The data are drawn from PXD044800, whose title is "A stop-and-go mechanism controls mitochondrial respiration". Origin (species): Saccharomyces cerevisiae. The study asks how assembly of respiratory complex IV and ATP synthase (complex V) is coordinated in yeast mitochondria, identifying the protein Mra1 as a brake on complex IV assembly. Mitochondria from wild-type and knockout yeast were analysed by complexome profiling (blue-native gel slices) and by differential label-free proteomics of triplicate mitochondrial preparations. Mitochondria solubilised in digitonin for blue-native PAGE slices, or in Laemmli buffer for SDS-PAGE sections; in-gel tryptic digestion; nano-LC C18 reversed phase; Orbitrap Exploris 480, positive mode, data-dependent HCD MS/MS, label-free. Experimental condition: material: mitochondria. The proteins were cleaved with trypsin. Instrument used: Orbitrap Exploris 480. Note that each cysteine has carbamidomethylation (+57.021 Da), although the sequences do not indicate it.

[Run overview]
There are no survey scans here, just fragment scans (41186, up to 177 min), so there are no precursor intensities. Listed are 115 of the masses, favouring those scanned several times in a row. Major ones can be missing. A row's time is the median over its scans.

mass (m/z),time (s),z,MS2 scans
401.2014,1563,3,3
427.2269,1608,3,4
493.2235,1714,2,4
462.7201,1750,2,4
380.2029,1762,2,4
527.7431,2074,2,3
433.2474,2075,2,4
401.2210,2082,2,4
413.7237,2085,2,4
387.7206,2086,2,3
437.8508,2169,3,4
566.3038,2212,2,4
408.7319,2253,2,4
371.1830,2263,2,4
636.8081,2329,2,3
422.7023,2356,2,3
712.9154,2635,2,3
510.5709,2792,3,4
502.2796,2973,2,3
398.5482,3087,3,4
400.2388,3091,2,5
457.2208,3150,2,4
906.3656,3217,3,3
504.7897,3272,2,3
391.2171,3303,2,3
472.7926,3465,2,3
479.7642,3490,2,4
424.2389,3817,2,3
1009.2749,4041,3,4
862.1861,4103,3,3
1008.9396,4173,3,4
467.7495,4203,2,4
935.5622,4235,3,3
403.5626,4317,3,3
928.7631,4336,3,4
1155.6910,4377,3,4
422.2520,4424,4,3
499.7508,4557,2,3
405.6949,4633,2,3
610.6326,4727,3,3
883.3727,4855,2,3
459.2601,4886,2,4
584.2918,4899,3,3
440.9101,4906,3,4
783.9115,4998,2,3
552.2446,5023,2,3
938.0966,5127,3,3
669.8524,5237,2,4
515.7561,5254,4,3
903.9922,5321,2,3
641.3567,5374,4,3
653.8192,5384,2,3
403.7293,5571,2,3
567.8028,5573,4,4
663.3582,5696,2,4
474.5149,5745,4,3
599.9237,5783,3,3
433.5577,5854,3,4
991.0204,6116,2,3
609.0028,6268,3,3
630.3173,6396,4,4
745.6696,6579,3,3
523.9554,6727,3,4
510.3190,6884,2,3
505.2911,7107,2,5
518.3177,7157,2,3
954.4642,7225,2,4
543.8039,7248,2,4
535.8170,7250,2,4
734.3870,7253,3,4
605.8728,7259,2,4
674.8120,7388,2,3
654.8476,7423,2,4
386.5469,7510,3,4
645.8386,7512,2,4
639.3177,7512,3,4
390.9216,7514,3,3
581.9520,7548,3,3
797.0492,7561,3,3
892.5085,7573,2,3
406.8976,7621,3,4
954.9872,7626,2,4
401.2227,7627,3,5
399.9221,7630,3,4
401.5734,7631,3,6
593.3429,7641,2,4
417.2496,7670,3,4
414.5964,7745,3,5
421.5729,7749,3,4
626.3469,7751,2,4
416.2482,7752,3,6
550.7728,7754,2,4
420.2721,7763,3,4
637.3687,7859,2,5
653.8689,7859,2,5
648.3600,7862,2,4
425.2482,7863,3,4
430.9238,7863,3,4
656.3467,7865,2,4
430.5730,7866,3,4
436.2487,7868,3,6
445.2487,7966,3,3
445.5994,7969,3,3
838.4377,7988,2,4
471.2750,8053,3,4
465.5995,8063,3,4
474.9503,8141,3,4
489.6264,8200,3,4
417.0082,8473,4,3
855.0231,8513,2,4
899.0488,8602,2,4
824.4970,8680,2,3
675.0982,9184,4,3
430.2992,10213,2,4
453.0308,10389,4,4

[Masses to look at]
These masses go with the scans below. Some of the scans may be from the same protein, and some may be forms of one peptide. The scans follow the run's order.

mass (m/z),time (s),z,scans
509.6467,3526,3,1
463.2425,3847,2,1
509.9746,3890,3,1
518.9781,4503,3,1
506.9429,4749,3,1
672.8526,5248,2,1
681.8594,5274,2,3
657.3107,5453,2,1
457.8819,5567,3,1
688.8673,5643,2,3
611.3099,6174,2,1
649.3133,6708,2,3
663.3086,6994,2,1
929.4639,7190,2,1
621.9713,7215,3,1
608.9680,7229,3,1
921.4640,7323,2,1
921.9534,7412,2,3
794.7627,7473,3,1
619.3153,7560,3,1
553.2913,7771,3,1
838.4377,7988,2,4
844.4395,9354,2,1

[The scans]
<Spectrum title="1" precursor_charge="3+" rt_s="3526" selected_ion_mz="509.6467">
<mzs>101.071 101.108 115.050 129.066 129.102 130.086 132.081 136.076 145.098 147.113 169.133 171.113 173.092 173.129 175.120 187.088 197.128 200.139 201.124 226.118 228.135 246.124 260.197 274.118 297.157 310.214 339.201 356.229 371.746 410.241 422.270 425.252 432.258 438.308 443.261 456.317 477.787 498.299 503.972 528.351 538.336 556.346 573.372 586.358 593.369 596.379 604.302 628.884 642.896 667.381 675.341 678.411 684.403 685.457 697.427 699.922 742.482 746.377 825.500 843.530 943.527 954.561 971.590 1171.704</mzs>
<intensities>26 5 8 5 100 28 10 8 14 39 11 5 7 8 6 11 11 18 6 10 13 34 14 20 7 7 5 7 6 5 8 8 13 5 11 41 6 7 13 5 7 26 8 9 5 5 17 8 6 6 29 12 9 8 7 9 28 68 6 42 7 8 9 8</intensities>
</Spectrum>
Fragment ions: 147.113 (y(1)); 260.197 (y(2)); 456.317 (y(4)); 685.457 (y(6)); 742.482 (y(7)); 371.746 (y(7)++); 843.530 (y(8)); 422.270 (y(8)++); 971.590 (y(9)); 1171.704 (y(11)); 586.358 (y(11)++); 642.896 (y(12)++); 699.922 (y(13)++); 356.229 (b(3)); 443.261 (b(4)); 556.346 (b(5)); 684.403 (b(6)); 943.527 (b(9)); 129.102 (y(1)-H2O); 130.086 (y(1)-NH3); 438.308 (y(4)-H2O); 954.561 (y(9)-NH3); 477.787 (y(9)-NH3++); 226.118 (b(2)-NH3); 339.201 (b(3)-NH3); 425.252 (b(4)-H2O); 538.336 (b(5)-H2O); 667.381 (b(6)-NH3); 101.108 (a(1)); 528.351 (a(5)); 503.972 (p-NH3+++); 169.133 (PV-CO internal); 173.129 (LS-CO internal); 197.128 (PV internal); 200.139 (NL-CO internal); 201.124 (LS internal); 228.135 (NL internal); 310.214 (PVL internal); 101.071 (immonium Q)
Candidate sequences: {"KNLSLQTGTKPVLK": "99%"}

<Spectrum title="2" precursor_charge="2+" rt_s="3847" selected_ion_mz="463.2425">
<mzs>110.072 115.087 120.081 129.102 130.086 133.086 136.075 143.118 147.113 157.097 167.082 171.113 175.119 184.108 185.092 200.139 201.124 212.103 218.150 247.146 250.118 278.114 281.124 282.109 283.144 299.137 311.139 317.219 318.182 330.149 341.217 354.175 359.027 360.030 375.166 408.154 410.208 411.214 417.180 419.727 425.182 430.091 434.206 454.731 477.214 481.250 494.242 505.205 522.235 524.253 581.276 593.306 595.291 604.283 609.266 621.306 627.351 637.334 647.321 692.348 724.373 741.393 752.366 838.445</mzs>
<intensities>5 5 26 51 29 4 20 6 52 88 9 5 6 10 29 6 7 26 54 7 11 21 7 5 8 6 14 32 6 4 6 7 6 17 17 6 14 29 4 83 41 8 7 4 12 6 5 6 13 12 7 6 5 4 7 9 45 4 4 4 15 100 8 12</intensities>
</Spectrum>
Fragment ions: 147.113 (y(1)); 218.150 (y(2)); 317.219 (y(3)); 627.351 (y(5)); 741.393 (y(6)); 838.445 (y(7)); 419.727 (y(7)++); 185.092 (b(2)); 299.137 (b(3)); 609.266 (b(5)); 129.102 (y(1)-H2O); 130.086 (y(1)-NH3); 200.139 (y(2)-H2O); 201.124 (y(2)-NH3); 724.373 (y(6)-NH3); 411.214 (y(7)-NH3++); 167.082 (b(2)-H2O); 281.124 (b(3)-H2O); 282.109 (b(3)-NH3); 157.097 (a(2)); 581.276 (a(5)); 454.731 (p-NH3++); 143.118 (VA-CO internal); 171.113 (VA internal); 184.108 (PN-CO internal); 212.103 (PN internal); 247.146 (FV internal); 250.118 (NY-CO internal); 278.114 (NY internal); 283.144 (YF-CO internal); 311.139 (YF internal); 318.182 (FVA internal); 375.166 (PNY internal); 410.208 (YFV internal); 425.182 (NYF internal); 522.235 (PNYF internal); 524.253 (NYFV internal); 621.306 (PNYFV internal); 120.081 (immonium F); 136.075 (immonium Y)
Candidate sequences: {"SPNYFVAK": "99%"}

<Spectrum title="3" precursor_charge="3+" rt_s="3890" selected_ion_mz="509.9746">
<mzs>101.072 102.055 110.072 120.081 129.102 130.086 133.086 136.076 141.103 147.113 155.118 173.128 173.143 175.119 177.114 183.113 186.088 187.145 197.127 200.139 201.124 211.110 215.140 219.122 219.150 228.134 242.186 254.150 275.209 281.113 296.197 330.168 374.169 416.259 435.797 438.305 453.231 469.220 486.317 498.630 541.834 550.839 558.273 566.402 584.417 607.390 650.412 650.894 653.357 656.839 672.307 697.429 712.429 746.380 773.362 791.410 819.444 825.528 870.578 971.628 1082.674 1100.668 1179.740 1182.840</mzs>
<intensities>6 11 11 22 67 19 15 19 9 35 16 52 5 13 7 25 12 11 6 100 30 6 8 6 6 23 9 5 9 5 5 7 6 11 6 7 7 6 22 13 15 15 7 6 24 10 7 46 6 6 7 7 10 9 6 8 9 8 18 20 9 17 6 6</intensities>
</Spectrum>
Fragment ions: 147.113 (y(1)); 275.209 (y(2)); 584.417 (y(5)); 870.578 (y(8)); 435.797 (y(8)++); 971.628 (y(9)); 486.317 (y(9)++); 1100.668 (y(10)); 550.839 (y(10)++); 607.390 (y(11)++); 650.894 (y(12)++); 228.134 (b(2)); 129.102 (y(1)-H2O); 130.086 (y(1)-NH3); 1082.674 (y(10)-H2O); 541.834 (y(10)-H2O++); 211.110 (b(2)-NH3); 200.139 (a(2)); 173.128 (LS-CO internal); 183.113 (LS-H2O internal); 197.127 (PV internal); 201.124 (LS internal); 242.186 (LK internal); 330.168 (SLQ[+0.9840] internal); 438.305 (KPVL internal)
Candidate sequences: {"NLSLQ[+0.9840]TGTKPVLKK": "99%"}

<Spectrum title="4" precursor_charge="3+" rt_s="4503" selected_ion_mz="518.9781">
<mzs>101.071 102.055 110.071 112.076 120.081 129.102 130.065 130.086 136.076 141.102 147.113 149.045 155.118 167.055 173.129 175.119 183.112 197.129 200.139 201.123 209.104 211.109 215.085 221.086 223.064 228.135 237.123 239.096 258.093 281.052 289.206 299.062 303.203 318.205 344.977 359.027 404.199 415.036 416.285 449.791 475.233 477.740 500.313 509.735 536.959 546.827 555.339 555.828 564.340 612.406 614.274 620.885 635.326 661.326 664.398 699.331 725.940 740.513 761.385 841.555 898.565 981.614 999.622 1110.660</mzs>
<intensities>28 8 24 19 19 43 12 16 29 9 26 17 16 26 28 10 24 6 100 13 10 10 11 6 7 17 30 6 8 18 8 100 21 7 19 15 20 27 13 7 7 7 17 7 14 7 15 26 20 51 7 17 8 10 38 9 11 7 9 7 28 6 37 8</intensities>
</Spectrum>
Against scan 3, this peptide measures about 27.01 Da heavier. The peaks in common include scan 3's b(2) and y(1). Moved by the same mass, divided by the ion's charge: scan 3's y(10)++ to 564.340, y(11)++ to 620.885, y(12)++ to 664.398.
Fragment ions: 147.113 (y(1)); 303.203 (y(2)); 416.285 (y(3)); 612.406 (y(5)); 740.513 (y(6)); 841.555 (y(7)); 898.565 (y(8)); 449.791 (y(8)++); 999.622 (y(9)); 500.313 (y(9)++); 564.340 (y(10)++); 620.885 (y(11)++); 664.398 (y(12)++); 228.135 (b(2)); 129.102 (y(1)-H2O); 130.086 (y(1)-NH3); 981.614 (y(9)-H2O); 1110.660 (y(10)-NH3); 555.339 (y(10)-H2O++); 555.828 (y(10)-NH3++); 211.109 (b(2)-NH3); 200.139 (a(2)); 173.129 (LS-CO internal); 183.112 (LS-H2O internal); 197.129 (PV internal); 201.123 (LS internal); 101.071 (immonium Q)
Candidate sequences: {"NLSLQTGTKPVLK[+27.9949]K": "90%"}

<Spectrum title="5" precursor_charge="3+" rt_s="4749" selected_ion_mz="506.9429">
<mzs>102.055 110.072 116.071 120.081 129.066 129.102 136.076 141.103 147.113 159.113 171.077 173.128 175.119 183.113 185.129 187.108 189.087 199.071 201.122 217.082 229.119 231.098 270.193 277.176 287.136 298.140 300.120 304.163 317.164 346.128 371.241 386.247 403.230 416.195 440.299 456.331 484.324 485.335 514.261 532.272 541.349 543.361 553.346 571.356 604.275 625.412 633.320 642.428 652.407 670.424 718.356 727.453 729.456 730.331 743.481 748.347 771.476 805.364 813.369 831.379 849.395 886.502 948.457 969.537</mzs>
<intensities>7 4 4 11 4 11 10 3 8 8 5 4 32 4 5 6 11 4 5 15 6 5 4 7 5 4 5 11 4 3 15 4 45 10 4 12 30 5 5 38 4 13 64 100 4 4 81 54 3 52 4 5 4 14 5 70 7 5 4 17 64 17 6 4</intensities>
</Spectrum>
Fragment ions: 175.119 (y(1)); 304.163 (y(2)); 403.230 (y(3)); 532.272 (y(4)); 633.320 (y(5)); 317.164 (y(5)++); 748.347 (y(6)); 849.395 (y(7)); 948.457 (y(8)); 270.193 (b(2)); 371.241 (b(3)); 484.324 (b(4)); 571.356 (b(5)); 670.424 (b(6)); 771.476 (b(7)); 886.502 (b(8)); 287.136 (y(2)-NH3); 514.261 (y(4)-H2O); 730.331 (y(6)-H2O); 831.379 (y(7)-H2O); 416.195 (y(7)-H2O++); 553.346 (b(5)-H2O); 277.176 (b(5)-H2O++); 969.537 (b(9)-H2O); 456.331 (a(4)); 543.361 (a(5)); 642.428 (a(6)); 743.481 (a(7)); 159.113 (SV-CO internal); 173.128 (IS-CO internal); 183.113 (IS-H2O internal); 187.108 (SV internal); 189.087 (TD-CO internal); 199.071 (TD-H2O internal); 201.122 (IS internal); 217.082 (TD internal); 229.119 (EV internal); 231.098 (TE internal); 102.055 (immonium E)
Candidate sequences: {"RLTISVTDTEVER": "99%"}

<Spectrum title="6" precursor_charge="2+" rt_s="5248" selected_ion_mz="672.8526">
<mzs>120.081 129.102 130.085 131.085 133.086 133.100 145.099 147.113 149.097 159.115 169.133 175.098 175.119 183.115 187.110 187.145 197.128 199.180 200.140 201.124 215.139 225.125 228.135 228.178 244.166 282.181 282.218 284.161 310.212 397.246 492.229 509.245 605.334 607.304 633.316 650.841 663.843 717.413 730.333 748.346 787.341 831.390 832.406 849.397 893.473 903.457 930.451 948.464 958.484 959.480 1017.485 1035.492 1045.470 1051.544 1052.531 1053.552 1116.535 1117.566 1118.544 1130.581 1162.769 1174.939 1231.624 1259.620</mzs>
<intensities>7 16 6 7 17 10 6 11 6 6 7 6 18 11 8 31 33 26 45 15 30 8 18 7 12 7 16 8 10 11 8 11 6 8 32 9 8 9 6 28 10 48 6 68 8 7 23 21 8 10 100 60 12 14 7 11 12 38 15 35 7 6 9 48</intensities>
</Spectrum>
Compared with scan 5, this peptide measures about 174.12 Da lighter. Shared peaks include scan 5's y(1), y(5), y(6), y(7) and y(8). Moved by the same mass: scan 5's b(5) to 397.246 (b(4) here).
Fragment ions: 175.119 (y(1)); 633.316 (y(5)); 748.346 (y(6)); 849.397 (y(7)); 948.464 (y(8)); 1017.485 (y(9)); 509.245 (y(9)++); 1130.581 (y(10)); 1231.624 (y(11)); 215.139 (b(2)); 397.246 (b(4)); 730.333 (y(6)-H2O); 831.390 (y(7)-H2O); 930.451 (y(8)-H2O); 607.304 (y(11)-H2O++); 197.128 (b(2)-H2O); 310.212 (b(3)-H2O); 187.145 (a(2)); 663.843 (p-H2O++); 183.115 (IS[-18.0106] internal); 201.124 (VT internal); 282.181 (IS[-18.0106]V internal); 284.161 (TIS[-18.0106] internal)
Candidate sequences: {"LTIS[-18.0106]VTDTEVER": "60%", "LTISVT[-18.0106]DTEVER": "25%"}
Same sequence; the site is what is uncertain.

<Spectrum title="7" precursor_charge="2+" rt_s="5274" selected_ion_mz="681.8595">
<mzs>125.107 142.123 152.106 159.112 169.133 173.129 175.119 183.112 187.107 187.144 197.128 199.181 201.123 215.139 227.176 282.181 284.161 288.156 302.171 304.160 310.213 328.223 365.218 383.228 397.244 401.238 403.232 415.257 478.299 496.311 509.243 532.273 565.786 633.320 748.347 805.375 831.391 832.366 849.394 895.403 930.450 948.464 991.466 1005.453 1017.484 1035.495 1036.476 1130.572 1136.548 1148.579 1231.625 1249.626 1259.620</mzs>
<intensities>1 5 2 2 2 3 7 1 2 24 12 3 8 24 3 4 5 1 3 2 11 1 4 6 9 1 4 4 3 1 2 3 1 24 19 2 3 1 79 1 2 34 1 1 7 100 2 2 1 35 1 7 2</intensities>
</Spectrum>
Compared with scan 5, this peptide measures about 156.10 Da lighter. Recurring here: that scan's y(1), y(2), y(3), y(4), y(5), y(6), y(7) and y(8). Shifted by that mass: that scan's b(3) to 215.139 (b(2) here), b(4) to 328.223 (b(3) here), b(5) to 415.257 (b(4) here).
Fragment ions: 175.119 (y(1)); 304.160 (y(2)); 403.232 (y(3)); 532.273 (y(4)); 633.320 (y(5)); 748.347 (y(6)); 849.394 (y(7)); 948.464 (y(8)); 1035.495 (y(9)); 1148.579 (y(10)); 1249.626 (y(11)); 215.139 (b(2)); 328.223 (b(3)); 415.257 (b(4)); 831.391 (y(7)-H2O); 832.366 (y(7)-NH3); 930.450 (y(8)-H2O); 1017.484 (y(9)-H2O); 509.243 (y(9)-H2O++); 1130.572 (y(10)-H2O); 565.786 (y(10)-H2O++); 1231.625 (y(11)-H2O); 197.128 (b(2)-H2O); 310.213 (b(3)-H2O); 397.244 (b(4)-H2O); 496.311 (b(5)-H2O); 187.144 (a(2)); 159.112 (SV-CO internal); 173.129 (IS-CO internal); 183.112 (IS-H2O internal); 187.107 (SV internal); 201.123 (IS internal); 284.161 (TIS-H2O internal); 288.156 (SVT internal); 302.171 (TIS internal); 401.238 (TISV internal)
Candidate sequences: {"LTISVTDTEVER": "99%"}

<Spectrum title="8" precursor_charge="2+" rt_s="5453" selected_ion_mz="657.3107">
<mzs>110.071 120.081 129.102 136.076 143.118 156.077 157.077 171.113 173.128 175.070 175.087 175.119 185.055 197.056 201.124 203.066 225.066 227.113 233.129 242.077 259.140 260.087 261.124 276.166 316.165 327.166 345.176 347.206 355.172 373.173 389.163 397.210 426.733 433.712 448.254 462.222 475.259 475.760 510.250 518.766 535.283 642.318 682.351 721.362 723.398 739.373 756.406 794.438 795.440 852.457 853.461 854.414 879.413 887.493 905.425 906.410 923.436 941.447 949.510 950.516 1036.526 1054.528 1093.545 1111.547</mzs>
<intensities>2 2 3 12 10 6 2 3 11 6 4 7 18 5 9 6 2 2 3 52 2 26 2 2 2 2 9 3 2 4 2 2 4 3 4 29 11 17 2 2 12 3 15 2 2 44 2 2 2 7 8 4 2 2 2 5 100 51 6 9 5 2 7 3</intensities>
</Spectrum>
Fragment ions: 175.119 (y(1)); 276.166 (y(2)); 347.206 (y(3)); 448.254 (y(4)); 535.283 (y(5)); 682.351 (y(6)); 739.373 (y(7)); 941.447 (y(8)); 1054.528 (y(9)); 1111.547 (y(10)); 203.066 (b(2)); 260.087 (b(3)); 373.173 (b(4)); 259.140 (y(2)-NH3); 721.362 (y(7)-H2O); 923.436 (y(8)-H2O); 462.222 (y(8)-H2O++); 1036.526 (y(9)-H2O); 518.766 (y(9)-H2O++); 1093.545 (y(10)-H2O); 185.055 (b(2)-H2O); 242.077 (b(3)-H2O); 175.070 (a(2)); 345.176 (a(4)); 143.118 (GL-CO internal); 171.113 (GL internal); 316.165 (LW[+15.9949] internal); 120.081 (immonium F)
Candidate sequences: {"DSGLW[+15.9949]GFSTATR": "90%"}

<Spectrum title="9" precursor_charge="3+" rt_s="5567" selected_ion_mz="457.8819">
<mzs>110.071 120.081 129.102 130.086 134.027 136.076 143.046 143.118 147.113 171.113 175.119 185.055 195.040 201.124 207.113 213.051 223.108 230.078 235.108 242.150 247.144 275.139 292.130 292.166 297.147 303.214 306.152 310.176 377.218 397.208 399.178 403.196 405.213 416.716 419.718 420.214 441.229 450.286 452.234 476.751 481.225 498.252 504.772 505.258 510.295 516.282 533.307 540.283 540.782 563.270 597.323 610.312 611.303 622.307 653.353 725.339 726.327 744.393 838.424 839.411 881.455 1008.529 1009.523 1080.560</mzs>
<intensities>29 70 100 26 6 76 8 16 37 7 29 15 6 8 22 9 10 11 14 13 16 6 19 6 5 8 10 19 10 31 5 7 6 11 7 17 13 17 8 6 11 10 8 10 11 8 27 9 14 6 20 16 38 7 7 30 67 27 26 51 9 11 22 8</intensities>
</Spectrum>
Fragment ions: 147.113 (y(1)); 310.176 (y(2)); 397.208 (y(3)); 510.295 (y(4)); 597.323 (y(5)); 744.393 (y(6)); 881.455 (y(7)); 441.229 (y(7)++); 498.252 (y(8)++); 230.078 (b(2)); 129.102 (y(1)-H2O); 130.086 (y(1)-NH3); 292.166 (y(2)-H2O); 563.270 (y(9)-NH3++); 213.051 (b(2)-NH3); 399.178 (FNH internal); 110.071 (immonium H); 120.081 (immonium F); 136.076 (immonium Y)
Candidate sequences: {"DNFNHFSLSYK": "99%"}

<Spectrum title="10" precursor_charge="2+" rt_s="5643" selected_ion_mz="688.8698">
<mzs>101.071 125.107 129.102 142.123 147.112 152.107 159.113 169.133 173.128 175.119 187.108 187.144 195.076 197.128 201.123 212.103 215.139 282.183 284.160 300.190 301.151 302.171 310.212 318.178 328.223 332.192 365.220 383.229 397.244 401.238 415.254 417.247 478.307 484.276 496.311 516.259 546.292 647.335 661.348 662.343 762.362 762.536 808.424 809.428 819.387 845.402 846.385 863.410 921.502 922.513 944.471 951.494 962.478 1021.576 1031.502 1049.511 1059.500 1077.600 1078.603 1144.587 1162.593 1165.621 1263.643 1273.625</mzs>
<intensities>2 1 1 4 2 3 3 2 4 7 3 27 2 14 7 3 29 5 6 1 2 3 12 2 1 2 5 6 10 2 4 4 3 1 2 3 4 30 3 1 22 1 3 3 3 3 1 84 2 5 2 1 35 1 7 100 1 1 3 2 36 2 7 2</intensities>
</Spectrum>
Relative to scan 7, this peptide measures about 14.02 Da heavier. The peaks in common include that scan's b(2), b(3), b(4) and y(1). Moved by the same mass: that scan's y(2) to 318.178, y(3) to 417.247, y(4) to 546.292, y(5) to 647.335, y(6) to 762.362.
Fragment ions: 175.119 (y(1)); 318.178 (y(2)); 417.247 (y(3)); 546.292 (y(4)); 647.335 (y(5)); 762.362 (y(6)); 863.410 (y(7)); 962.478 (y(8)); 1049.511 (y(9)); 1162.593 (y(10)); 1263.643 (y(11)); 215.139 (b(2)); 328.223 (b(3)); 415.254 (b(4)); 301.151 (y(2)-NH3); 845.402 (y(7)-H2O); 846.385 (y(7)-NH3); 944.471 (y(8)-H2O); 1031.502 (y(9)-H2O); 516.259 (y(9)-H2O++); 1144.587 (y(10)-H2O); 197.128 (b(2)-H2O); 310.212 (b(3)-H2O); 397.244 (b(4)-H2O); 496.311 (b(5)-H2O); 187.144 (a(2)); 159.113 (SV-CO internal); 173.128 (IS-CO internal); 187.108 (SV internal); 201.123 (IS internal); 282.183 (ISV-H2O internal); 284.160 (TIS-H2O internal); 300.190 (ISV internal); 302.171 (TIS internal); 401.238 (TISV internal)
Candidate sequences: {"LTISVTDTEVE[+14.0157]R": "90%"}

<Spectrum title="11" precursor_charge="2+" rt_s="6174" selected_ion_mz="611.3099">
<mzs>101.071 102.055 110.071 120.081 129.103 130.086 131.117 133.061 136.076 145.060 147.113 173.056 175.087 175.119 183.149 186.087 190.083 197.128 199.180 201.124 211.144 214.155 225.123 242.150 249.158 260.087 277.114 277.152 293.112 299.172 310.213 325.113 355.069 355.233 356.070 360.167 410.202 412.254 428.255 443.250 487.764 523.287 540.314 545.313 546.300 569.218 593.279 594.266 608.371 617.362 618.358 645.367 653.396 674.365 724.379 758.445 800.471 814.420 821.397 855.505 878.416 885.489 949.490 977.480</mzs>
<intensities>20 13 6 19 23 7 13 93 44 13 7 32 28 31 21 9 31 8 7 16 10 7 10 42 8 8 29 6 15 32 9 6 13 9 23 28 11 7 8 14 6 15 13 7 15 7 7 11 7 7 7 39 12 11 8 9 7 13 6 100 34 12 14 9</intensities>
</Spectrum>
Fragment ions: 133.061 (y(1)); 190.083 (y(2)); 277.114 (y(3)); 569.218 (y(5)); 242.150 (b(2)); 355.233 (b(3)); 412.254 (b(4)); 540.314 (b(5)); 653.396 (b(6)); 173.056 (y(2)-NH3); 260.087 (y(3)-NH3); 225.123 (b(2)-NH3); 523.287 (b(5)-NH3); 214.155 (a(2)); 299.172 (QLG internal); 101.071 (immonium Q); 102.055 (immonium E); 136.076 (immonium Y)
Candidate sequences: {"LQLGQLYESGN": "99%"}

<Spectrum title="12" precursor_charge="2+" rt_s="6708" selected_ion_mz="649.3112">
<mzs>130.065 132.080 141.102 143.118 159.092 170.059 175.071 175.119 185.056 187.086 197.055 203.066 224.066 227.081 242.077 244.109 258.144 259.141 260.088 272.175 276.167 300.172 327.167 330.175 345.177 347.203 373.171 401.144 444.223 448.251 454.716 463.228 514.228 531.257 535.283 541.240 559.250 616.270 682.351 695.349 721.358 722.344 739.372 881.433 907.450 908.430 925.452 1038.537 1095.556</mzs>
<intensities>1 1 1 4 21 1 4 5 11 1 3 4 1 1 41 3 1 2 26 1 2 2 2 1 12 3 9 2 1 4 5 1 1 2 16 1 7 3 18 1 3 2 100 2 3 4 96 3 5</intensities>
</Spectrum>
Compared with scan 8, this peptide measures about 16.00 Da lighter. Shared peaks include scan 8's b(4), y(1), y(2), y(3), y(4), y(5), y(6) and y(7). Shifted by that mass: scan 8's y(8) to 925.452, y(9) to 1038.537, y(10) to 1095.556.
Fragment ions: 175.119 (y(1)); 276.167 (y(2)); 347.203 (y(3)); 448.251 (y(4)); 535.283 (y(5)); 682.351 (y(6)); 739.372 (y(7)); 925.452 (y(8)); 463.228 (y(8)++); 1038.537 (y(9)); 1095.556 (y(10)); 203.066 (b(2)); 260.088 (b(3)); 373.171 (b(4)); 559.250 (b(5)); 616.270 (b(6)); 259.141 (y(2)-NH3); 330.175 (y(3)-NH3); 721.358 (y(7)-H2O); 722.344 (y(7)-NH3); 908.430 (y(8)-NH3); 454.716 (y(8)-NH3++); 185.056 (b(2)-H2O); 242.077 (b(3)-H2O); 541.240 (b(5)-H2O); 175.071 (a(2)); 345.177 (a(4)); 531.257 (a(5)); 244.109 (WG internal); 258.144 (SGL internal); 272.175 (LW-CO internal); 300.172 (LW internal); 444.223 (SGLW internal); 159.092 (immonium W)
Candidate sequences: {"DSGLWGFSTATR": "99%"}

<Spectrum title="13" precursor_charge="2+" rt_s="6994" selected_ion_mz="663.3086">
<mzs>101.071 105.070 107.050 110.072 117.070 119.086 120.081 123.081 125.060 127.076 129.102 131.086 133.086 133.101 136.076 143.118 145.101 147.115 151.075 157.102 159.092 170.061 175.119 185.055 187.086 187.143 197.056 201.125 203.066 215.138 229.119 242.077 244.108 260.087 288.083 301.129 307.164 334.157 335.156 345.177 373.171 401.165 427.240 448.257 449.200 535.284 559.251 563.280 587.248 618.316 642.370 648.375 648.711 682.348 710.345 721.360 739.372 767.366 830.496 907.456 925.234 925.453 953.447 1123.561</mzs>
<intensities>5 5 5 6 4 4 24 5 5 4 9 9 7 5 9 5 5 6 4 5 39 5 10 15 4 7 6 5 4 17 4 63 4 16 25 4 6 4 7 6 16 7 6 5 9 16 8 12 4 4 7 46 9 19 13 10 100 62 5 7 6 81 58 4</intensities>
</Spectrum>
Relative to scan 12, the neutral mass is about 27.99 Da heavier. Shared peaks include scan 12's b(2), b(3), b(4), b(5) and y(1). Moved by the same mass: scan 12's y(5) to 563.280, y(6) to 710.345, y(7) to 767.366, y(8) to 953.447, y(10) to 1123.561.
Fragment ions: 175.119 (y(1)); 563.280 (y(5)); 710.345 (y(6)); 767.366 (y(7)); 953.447 (y(8)); 1123.561 (y(10)); 203.066 (b(2)); 260.087 (b(3)); 373.171 (b(4)); 559.251 (b(5)); 185.055 (b(2)-H2O); 242.077 (b(3)-H2O); 345.177 (a(4)); 120.081 (immonium F); 159.092 (immonium W)
Candidate sequences: {"DSGLWGFS[+27.9949]TATR": "60%", "DSGLWGFST[+27.9949]ATR": "10%", "DSGLWGFSTAT[+27.9949]R": "10%"}
Same sequence; the site is what is uncertain.

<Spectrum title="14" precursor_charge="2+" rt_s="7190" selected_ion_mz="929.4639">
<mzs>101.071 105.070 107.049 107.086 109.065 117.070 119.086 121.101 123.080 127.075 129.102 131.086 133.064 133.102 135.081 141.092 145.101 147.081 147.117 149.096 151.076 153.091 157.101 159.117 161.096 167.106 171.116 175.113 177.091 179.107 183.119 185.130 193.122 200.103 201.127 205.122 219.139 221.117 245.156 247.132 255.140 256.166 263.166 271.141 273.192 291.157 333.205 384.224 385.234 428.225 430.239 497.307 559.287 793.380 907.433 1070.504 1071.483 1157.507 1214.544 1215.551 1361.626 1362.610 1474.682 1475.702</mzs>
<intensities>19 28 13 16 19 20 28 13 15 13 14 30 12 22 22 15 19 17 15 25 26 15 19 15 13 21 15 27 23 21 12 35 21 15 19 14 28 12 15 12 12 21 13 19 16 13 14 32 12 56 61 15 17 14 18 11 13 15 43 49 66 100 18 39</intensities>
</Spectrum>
Fragment ions: none made
Candidate sequences: none found

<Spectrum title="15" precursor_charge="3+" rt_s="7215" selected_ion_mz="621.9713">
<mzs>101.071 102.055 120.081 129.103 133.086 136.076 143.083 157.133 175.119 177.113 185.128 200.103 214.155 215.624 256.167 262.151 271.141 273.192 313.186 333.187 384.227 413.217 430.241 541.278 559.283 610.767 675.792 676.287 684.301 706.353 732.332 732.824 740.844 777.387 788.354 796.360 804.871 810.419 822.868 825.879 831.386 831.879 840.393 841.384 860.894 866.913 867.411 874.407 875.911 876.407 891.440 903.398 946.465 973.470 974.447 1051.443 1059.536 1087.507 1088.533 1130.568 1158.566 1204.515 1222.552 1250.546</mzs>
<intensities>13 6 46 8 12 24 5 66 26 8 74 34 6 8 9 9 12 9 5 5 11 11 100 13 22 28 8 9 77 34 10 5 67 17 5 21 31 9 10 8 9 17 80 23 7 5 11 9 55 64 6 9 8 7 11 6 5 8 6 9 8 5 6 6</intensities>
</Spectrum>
Fragment ions: none made
Candidate sequences: no reliable match

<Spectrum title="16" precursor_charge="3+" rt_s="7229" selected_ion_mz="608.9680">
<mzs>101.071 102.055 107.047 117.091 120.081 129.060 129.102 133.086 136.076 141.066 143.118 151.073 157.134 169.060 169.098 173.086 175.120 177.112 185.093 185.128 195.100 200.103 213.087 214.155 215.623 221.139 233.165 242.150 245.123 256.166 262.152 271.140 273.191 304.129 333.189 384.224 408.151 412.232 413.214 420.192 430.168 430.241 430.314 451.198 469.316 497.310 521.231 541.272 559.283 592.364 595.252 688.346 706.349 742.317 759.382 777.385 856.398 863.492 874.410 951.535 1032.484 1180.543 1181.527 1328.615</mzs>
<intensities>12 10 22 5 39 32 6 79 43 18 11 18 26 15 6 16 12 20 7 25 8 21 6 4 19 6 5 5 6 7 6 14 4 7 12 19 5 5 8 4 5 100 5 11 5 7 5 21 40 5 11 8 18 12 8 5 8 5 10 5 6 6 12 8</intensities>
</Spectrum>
Fragment ions: 175.120 (y(1)); 262.152 (y(2)); 333.189 (y(3)); 430.241 (y(4)); 215.623 (y(4)++); 559.283 (y(5)); 706.349 (y(6)); 777.385 (y(7)); 874.410 (y(8)); 1181.527 (y(11)); 1328.615 (y(12)); 856.398 (y(16)++); 185.128 (b(2)); 256.166 (b(3)); 384.224 (b(4)); 497.310 (b(5)); 245.123 (y(2)-NH3); 412.232 (y(4)-H2O); 413.214 (y(4)-NH3); 541.272 (y(5)-H2O); 271.140 (y(5)-H2O++); 688.346 (y(6)-H2O); 759.382 (y(7)-H2O); 157.134 (a(2)); 469.316 (a(5)); 141.066 (N[-17.0265]A-CO internal); 169.060 (N[-17.0265]A internal); 169.098 (PA internal); 200.103 (AQ internal); 214.155 (QI-CO internal); 242.150 (QI internal); 101.071 (immonium Q); 102.055 (immonium E); 120.081 (immonium F); 136.076 (immonium Y)
Candidate sequences: {"LAAQIFGSYN[-17.0265]AFEPASR": "70%"}

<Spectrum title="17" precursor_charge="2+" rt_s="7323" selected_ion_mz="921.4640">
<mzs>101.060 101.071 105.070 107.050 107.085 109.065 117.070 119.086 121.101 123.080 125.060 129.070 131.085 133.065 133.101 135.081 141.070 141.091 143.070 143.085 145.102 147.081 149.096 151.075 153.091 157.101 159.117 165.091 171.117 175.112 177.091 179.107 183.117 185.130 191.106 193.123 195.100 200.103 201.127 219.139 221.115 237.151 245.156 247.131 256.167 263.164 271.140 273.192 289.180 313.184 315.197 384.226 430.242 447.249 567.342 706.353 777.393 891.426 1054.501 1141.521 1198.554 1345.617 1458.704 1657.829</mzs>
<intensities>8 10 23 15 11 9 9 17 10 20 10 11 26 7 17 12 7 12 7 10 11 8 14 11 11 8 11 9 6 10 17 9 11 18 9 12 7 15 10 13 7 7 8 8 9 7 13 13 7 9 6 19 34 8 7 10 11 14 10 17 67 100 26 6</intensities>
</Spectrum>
Fragment ions: 430.242 (y(4)); 706.353 (y(6)); 777.393 (y(7)); 891.426 (y(8)); 1054.501 (y(9)); 1141.521 (y(10)); 1198.554 (y(11)); 1345.617 (y(12)); 1458.704 (y(13)); 185.130 (b(2)); 256.167 (b(3)); 384.226 (b(4)); 271.140 (AAQ internal); 101.071 (immonium Q)
Candidate sequences: {"LAAQIFGSYNAFEPASR": "99%"}

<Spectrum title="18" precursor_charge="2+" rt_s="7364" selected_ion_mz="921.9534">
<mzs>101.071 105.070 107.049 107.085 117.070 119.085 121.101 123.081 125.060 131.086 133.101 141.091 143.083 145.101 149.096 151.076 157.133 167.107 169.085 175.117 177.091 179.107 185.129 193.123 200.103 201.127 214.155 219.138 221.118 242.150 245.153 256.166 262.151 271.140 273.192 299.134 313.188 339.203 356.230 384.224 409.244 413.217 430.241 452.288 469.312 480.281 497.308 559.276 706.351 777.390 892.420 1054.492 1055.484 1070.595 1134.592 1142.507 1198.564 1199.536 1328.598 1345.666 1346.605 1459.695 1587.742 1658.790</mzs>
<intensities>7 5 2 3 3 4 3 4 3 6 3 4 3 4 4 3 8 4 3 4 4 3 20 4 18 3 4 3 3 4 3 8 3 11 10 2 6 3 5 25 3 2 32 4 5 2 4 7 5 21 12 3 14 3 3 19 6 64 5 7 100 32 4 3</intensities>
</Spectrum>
Relative to scan 17, this peptide measures about 0.98 Da heavier. Shared peaks include scan 17's b(2), b(3), b(4), y(4), y(6) and y(7). Shifted by that mass: scan 17's y(8) to 892.420, y(9) to 1055.484, y(10) to 1142.507, y(11) to 1199.536, y(12) to 1346.605.
Fragment ions: 175.117 (y(1)); 262.151 (y(2)); 430.241 (y(4)); 706.351 (y(6)); 777.390 (y(7)); 892.420 (y(8)); 1055.484 (y(9)); 1142.507 (y(10)); 1199.536 (y(11)); 1346.605 (y(12)); 1459.695 (y(13)); 1587.742 (y(14)); 1658.790 (y(15)); 185.129 (b(2)); 256.166 (b(3)); 384.224 (b(4)); 497.308 (b(5)); 413.217 (y(4)-NH3); 1328.598 (y(12)-H2O); 480.281 (b(5)-NH3); 157.133 (a(2)); 356.230 (a(4)); 469.312 (a(5)); 143.083 (AA internal); 200.103 (AQ internal); 214.155 (QI-CO internal); 242.150 (QI internal); 271.140 (AAQ internal); 313.188 (AQI internal); 101.071 (immonium Q)
Candidate sequences: {"LAAQIFGSYN[+0.9840]AFEPASR": "99%"}

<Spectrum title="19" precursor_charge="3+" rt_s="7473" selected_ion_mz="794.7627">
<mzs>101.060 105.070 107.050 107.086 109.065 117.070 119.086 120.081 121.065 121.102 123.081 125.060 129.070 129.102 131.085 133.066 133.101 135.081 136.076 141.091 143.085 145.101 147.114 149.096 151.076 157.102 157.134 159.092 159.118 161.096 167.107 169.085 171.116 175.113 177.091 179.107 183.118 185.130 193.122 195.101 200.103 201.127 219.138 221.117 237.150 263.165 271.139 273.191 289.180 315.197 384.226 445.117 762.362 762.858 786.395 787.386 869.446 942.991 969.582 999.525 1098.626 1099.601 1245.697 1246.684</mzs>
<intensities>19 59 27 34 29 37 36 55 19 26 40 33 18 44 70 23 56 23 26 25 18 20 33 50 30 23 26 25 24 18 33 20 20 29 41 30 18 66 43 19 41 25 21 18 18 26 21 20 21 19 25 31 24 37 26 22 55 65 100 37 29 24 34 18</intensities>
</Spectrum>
Fragment ions: 147.114 (y(1)); 969.582 (y(9)); 1098.626 (y(10)); 1245.697 (y(11)); 869.446 (y(16)++); 942.991 (y(17)++); 999.525 (y(18)++); 185.130 (b(2)); 384.226 (b(4)); 129.102 (y(1)-H2O); 157.134 (a(2)); 271.139 (AAQ internal); 120.081 (immonium F); 136.076 (immonium Y)
Candidate sequences: {"LAAQIFGSYNAFEPASRLQGIK as its M+1 isotope": "90%"}

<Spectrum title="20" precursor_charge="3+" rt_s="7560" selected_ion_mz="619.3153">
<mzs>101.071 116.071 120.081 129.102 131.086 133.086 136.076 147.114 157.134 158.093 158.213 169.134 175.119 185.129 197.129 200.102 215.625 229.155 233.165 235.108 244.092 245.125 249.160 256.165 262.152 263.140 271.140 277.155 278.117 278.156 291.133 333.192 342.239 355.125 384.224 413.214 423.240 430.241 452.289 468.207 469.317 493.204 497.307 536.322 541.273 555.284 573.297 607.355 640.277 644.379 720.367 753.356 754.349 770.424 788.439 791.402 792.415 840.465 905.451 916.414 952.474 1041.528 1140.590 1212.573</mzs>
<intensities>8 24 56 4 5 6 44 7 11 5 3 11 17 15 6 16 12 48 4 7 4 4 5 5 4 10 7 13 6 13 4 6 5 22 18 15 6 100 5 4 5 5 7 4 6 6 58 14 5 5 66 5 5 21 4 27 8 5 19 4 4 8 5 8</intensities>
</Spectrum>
Against scan 17, this peptide measures about 14.01 Da heavier. The peaks in common include that scan's b(2), b(3), b(4) and y(4). Moved by the same mass: scan 17's y(6) to 720.367, y(7) to 791.402, y(8) to 905.451, y(11) to 1212.573.
Fragment ions: 175.119 (y(1)); 262.152 (y(2)); 333.192 (y(3)); 430.241 (y(4)); 215.625 (y(4)++); 573.297 (y(5)); 720.367 (y(6)); 791.402 (y(7)); 905.451 (y(8)); 1212.573 (y(11)); 185.129 (b(2)); 256.165 (b(3)); 384.224 (b(4)); 497.307 (b(5)); 644.379 (b(6)); 788.439 (b(8)); 158.093 (y(1)-NH3); 245.125 (y(2)-NH3); 413.214 (y(4)-NH3); 555.284 (y(5)-H2O); 770.424 (b(8)-H2O); 157.134 (a(2)); 469.317 (a(5)); 200.102 (AQ internal); 263.140 (FE[+14.0157]-CO internal); 271.140 (AAQ internal); 291.133 (FE[+14.0157] internal); 101.071 (immonium Q); 120.081 (immonium F); 136.076 (immonium Y)
Candidate sequences: {"LAAQIFGSYNAFE[+14.0157]PASR": "90%"}

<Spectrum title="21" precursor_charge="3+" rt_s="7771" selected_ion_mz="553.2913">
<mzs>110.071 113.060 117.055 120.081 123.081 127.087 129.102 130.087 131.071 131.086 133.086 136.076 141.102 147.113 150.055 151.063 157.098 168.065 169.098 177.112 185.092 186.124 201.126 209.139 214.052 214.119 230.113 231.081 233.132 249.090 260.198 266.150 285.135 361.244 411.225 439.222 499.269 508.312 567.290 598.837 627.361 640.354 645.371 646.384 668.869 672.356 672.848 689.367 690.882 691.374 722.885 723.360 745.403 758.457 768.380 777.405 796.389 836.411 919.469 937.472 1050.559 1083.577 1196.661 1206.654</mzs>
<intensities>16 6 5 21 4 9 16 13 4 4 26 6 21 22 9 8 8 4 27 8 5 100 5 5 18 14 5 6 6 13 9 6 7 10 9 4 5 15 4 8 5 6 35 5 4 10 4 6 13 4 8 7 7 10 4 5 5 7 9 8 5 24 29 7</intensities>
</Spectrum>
Fragment ions: 147.113 (y(1)); 260.198 (y(2)); 361.244 (y(3)); 508.312 (y(4)); 645.371 (y(5)); 758.457 (y(6)); 1083.577 (y(9)); 1196.661 (y(10)); 598.837 (y(10)++); 672.356 (y(11)++); 722.885 (y(12)++); 214.119 (b(2)); 129.102 (y(1)-H2O); 130.087 (y(1)-NH3); 627.361 (y(5)-H2O); 640.354 (y(11)-CH4SO++); 690.882 (y(12)-CH4SO++); 836.411 (b(8)-CH4SO); 186.124 (a(2)); 231.081 (TM[+15.9949]-H2O internal); 249.090 (TM[+15.9949] internal); 285.135 (HF internal); 439.222 (ID[-18.0106]DL internal); 499.269 (IHFT internal); 110.071 (immonium H); 120.081 (immonium F)
Candidate sequences: {"NVTM[+15.9949]ID[-18.0106]DLIHFTLK": "45%", "NVTM[+15.9949]IDD[-18.0106]LIHFTLK": "45%"}
Same sequence; the site is what is uncertain.

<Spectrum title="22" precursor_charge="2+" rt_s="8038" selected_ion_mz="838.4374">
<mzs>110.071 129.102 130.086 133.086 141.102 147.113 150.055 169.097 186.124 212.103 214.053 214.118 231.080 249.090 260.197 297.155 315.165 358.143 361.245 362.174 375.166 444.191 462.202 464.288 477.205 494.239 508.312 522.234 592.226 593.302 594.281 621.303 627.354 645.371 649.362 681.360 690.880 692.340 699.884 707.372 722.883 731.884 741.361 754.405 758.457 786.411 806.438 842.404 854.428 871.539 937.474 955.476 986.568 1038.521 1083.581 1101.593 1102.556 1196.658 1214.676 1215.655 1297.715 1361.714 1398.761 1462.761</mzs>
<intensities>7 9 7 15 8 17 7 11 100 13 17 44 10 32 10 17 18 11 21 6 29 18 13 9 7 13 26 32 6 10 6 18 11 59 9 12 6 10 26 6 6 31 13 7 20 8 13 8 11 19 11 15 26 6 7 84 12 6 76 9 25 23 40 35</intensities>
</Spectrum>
Fragment ions: 147.113 (y(1)); 260.197 (y(2)); 361.245 (y(3)); 508.312 (y(4)); 645.371 (y(5)); 758.457 (y(6)); 871.539 (y(7)); 986.568 (y(8)); 1101.593 (y(9)); 1214.676 (y(10)); 1361.714 (y(11)); 681.360 (y(11)++); 1462.761 (y(12)); 731.884 (y(12)++); 214.118 (b(2)); 315.165 (b(3)); 462.202 (b(4)); 129.102 (y(1)-H2O); 130.086 (y(1)-NH3); 1083.581 (y(9)-H2O); 1196.658 (y(10)-H2O); 1297.715 (y(11)-CH4SO); 649.362 (y(11)-CH4SO++); 1398.761 (y(12)-CH4SO); 699.884 (y(12)-CH4SO++); 722.883 (y(12)-H2O++); 297.155 (b(3)-H2O); 444.191 (b(4)-H2O); 854.428 (b(8)-CH4SO); 186.124 (a(2)); 806.438 (p-CH4SO++); 231.080 (TM[+15.9949]-H2O internal); 249.090 (TM[+15.9949] internal); 362.174 (TM[+15.9949]I internal); 477.205 (TM[+15.9949]ID internal); 110.071 (immonium H)
Candidate sequences: {"NVTM[+15.9949]IDDLIHFTLK": "99%"}

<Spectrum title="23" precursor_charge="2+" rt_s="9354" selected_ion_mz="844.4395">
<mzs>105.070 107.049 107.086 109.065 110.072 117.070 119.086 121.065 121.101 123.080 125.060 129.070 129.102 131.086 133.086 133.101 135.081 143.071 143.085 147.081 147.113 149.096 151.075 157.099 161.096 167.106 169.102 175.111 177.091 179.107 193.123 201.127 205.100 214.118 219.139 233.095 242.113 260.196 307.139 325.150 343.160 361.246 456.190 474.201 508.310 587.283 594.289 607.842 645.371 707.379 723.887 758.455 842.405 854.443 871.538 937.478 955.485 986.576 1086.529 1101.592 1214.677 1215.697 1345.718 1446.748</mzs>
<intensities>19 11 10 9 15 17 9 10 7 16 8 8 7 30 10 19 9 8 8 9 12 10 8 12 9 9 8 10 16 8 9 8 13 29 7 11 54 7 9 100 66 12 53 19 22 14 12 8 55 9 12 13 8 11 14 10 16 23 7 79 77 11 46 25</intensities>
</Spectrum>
Compared with scan 22, this peptide measures about 12.00 Da heavier. The peaks in common include that scan's y(2), y(3), y(4), y(5), y(6), y(7), y(9) and y(10). Moved by the same mass: scan 22's b(4) to 474.201.
Fragment ions: 147.113 (y(1)); 260.196 (y(2)); 361.246 (y(3)); 508.310 (y(4)); 645.371 (y(5)); 758.455 (y(6)); 871.538 (y(7)); 1101.592 (y(9)); 1214.677 (y(10)); 607.842 (y(10)++); 1345.718 (y(11)); 723.887 (y(12)++); 242.113 (b(2)); 343.160 (b(3)); 474.201 (b(4)); 587.283 (b(5)); 129.102 (y(1)-H2O); 325.150 (b(3)-H2O); 456.190 (b(4)-H2O); 214.118 (a(2)); 205.100 (TM-CO internal); 233.095 (TM internal); 110.072 (immonium H)
Candidate sequences: {"[+27.9949]-NVTMIDDLIHFTLK": "90%"}

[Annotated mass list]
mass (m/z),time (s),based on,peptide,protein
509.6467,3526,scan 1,KNLSLQTGTKPVLK,COR1
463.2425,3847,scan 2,SPNYFVAK,COR1
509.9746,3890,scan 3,NLSLQ[+0.9840]TGTKPVLKK,COR1
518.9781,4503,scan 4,NLSLQTGTKPVLK[+27.9949]K,COR1
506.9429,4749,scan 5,RLTISVTDTEVER,COR1
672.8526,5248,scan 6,LTIS[-18.0106]VTDTEVER (site uncertain),COR1
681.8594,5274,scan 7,LTISVTDTEVER,COR1
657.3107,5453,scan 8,DSGLW[+15.9949]GFSTATR,COR1
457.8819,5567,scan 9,DNFNHFSLSYK,COR1
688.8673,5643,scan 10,LTISVTDTEVE[+14.0157]R,COR1
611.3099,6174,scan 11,LQLGQLYESGN,COR1
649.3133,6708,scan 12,DSGLWGFSTATR,COR1
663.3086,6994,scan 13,DSGLWGFS[+27.9949]TATR (site uncertain),COR1
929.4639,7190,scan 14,unlabelled,-
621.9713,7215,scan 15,unlabelled,-
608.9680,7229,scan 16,LAAQIFGSYN[-17.0265]AFEPASR (uncertain),"COR1, if the peptide is right"
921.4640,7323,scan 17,LAAQIFGSYNAFEPASR,COR1
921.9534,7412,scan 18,LAAQIFGSYN[+0.9840]AFEPASR,COR1
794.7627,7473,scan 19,LAAQIFGSYNAFEPASRLQGIK as its M+1 isotope,COR1
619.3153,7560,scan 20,LAAQIFGSYNAFE[+14.0157]PASR,COR1
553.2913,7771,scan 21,NVTM[+15.9949]ID[-18.0106]DLIHFTLK (site uncertain),COR1
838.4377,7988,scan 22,NVTM[+15.9949]IDDLIHFTLK,COR1
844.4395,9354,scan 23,[+27.9949]-NVTMIDDLIHFTLK,COR1

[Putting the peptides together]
- Scans 1, 2, 3, 4, 5, 6, 7, 8, 9, 10, 11, 12, 13, 17, 18, 19, 20, 21, 22 and 23: 11 peptides of Cytochrome b-c1 complex subunit 1, mitochondrial (COR1, P07256). These scans cover residues 226-240, 272-301, 313-349, 353-365 and 372-382 of its 457 residues. Scan 16 may belong here too.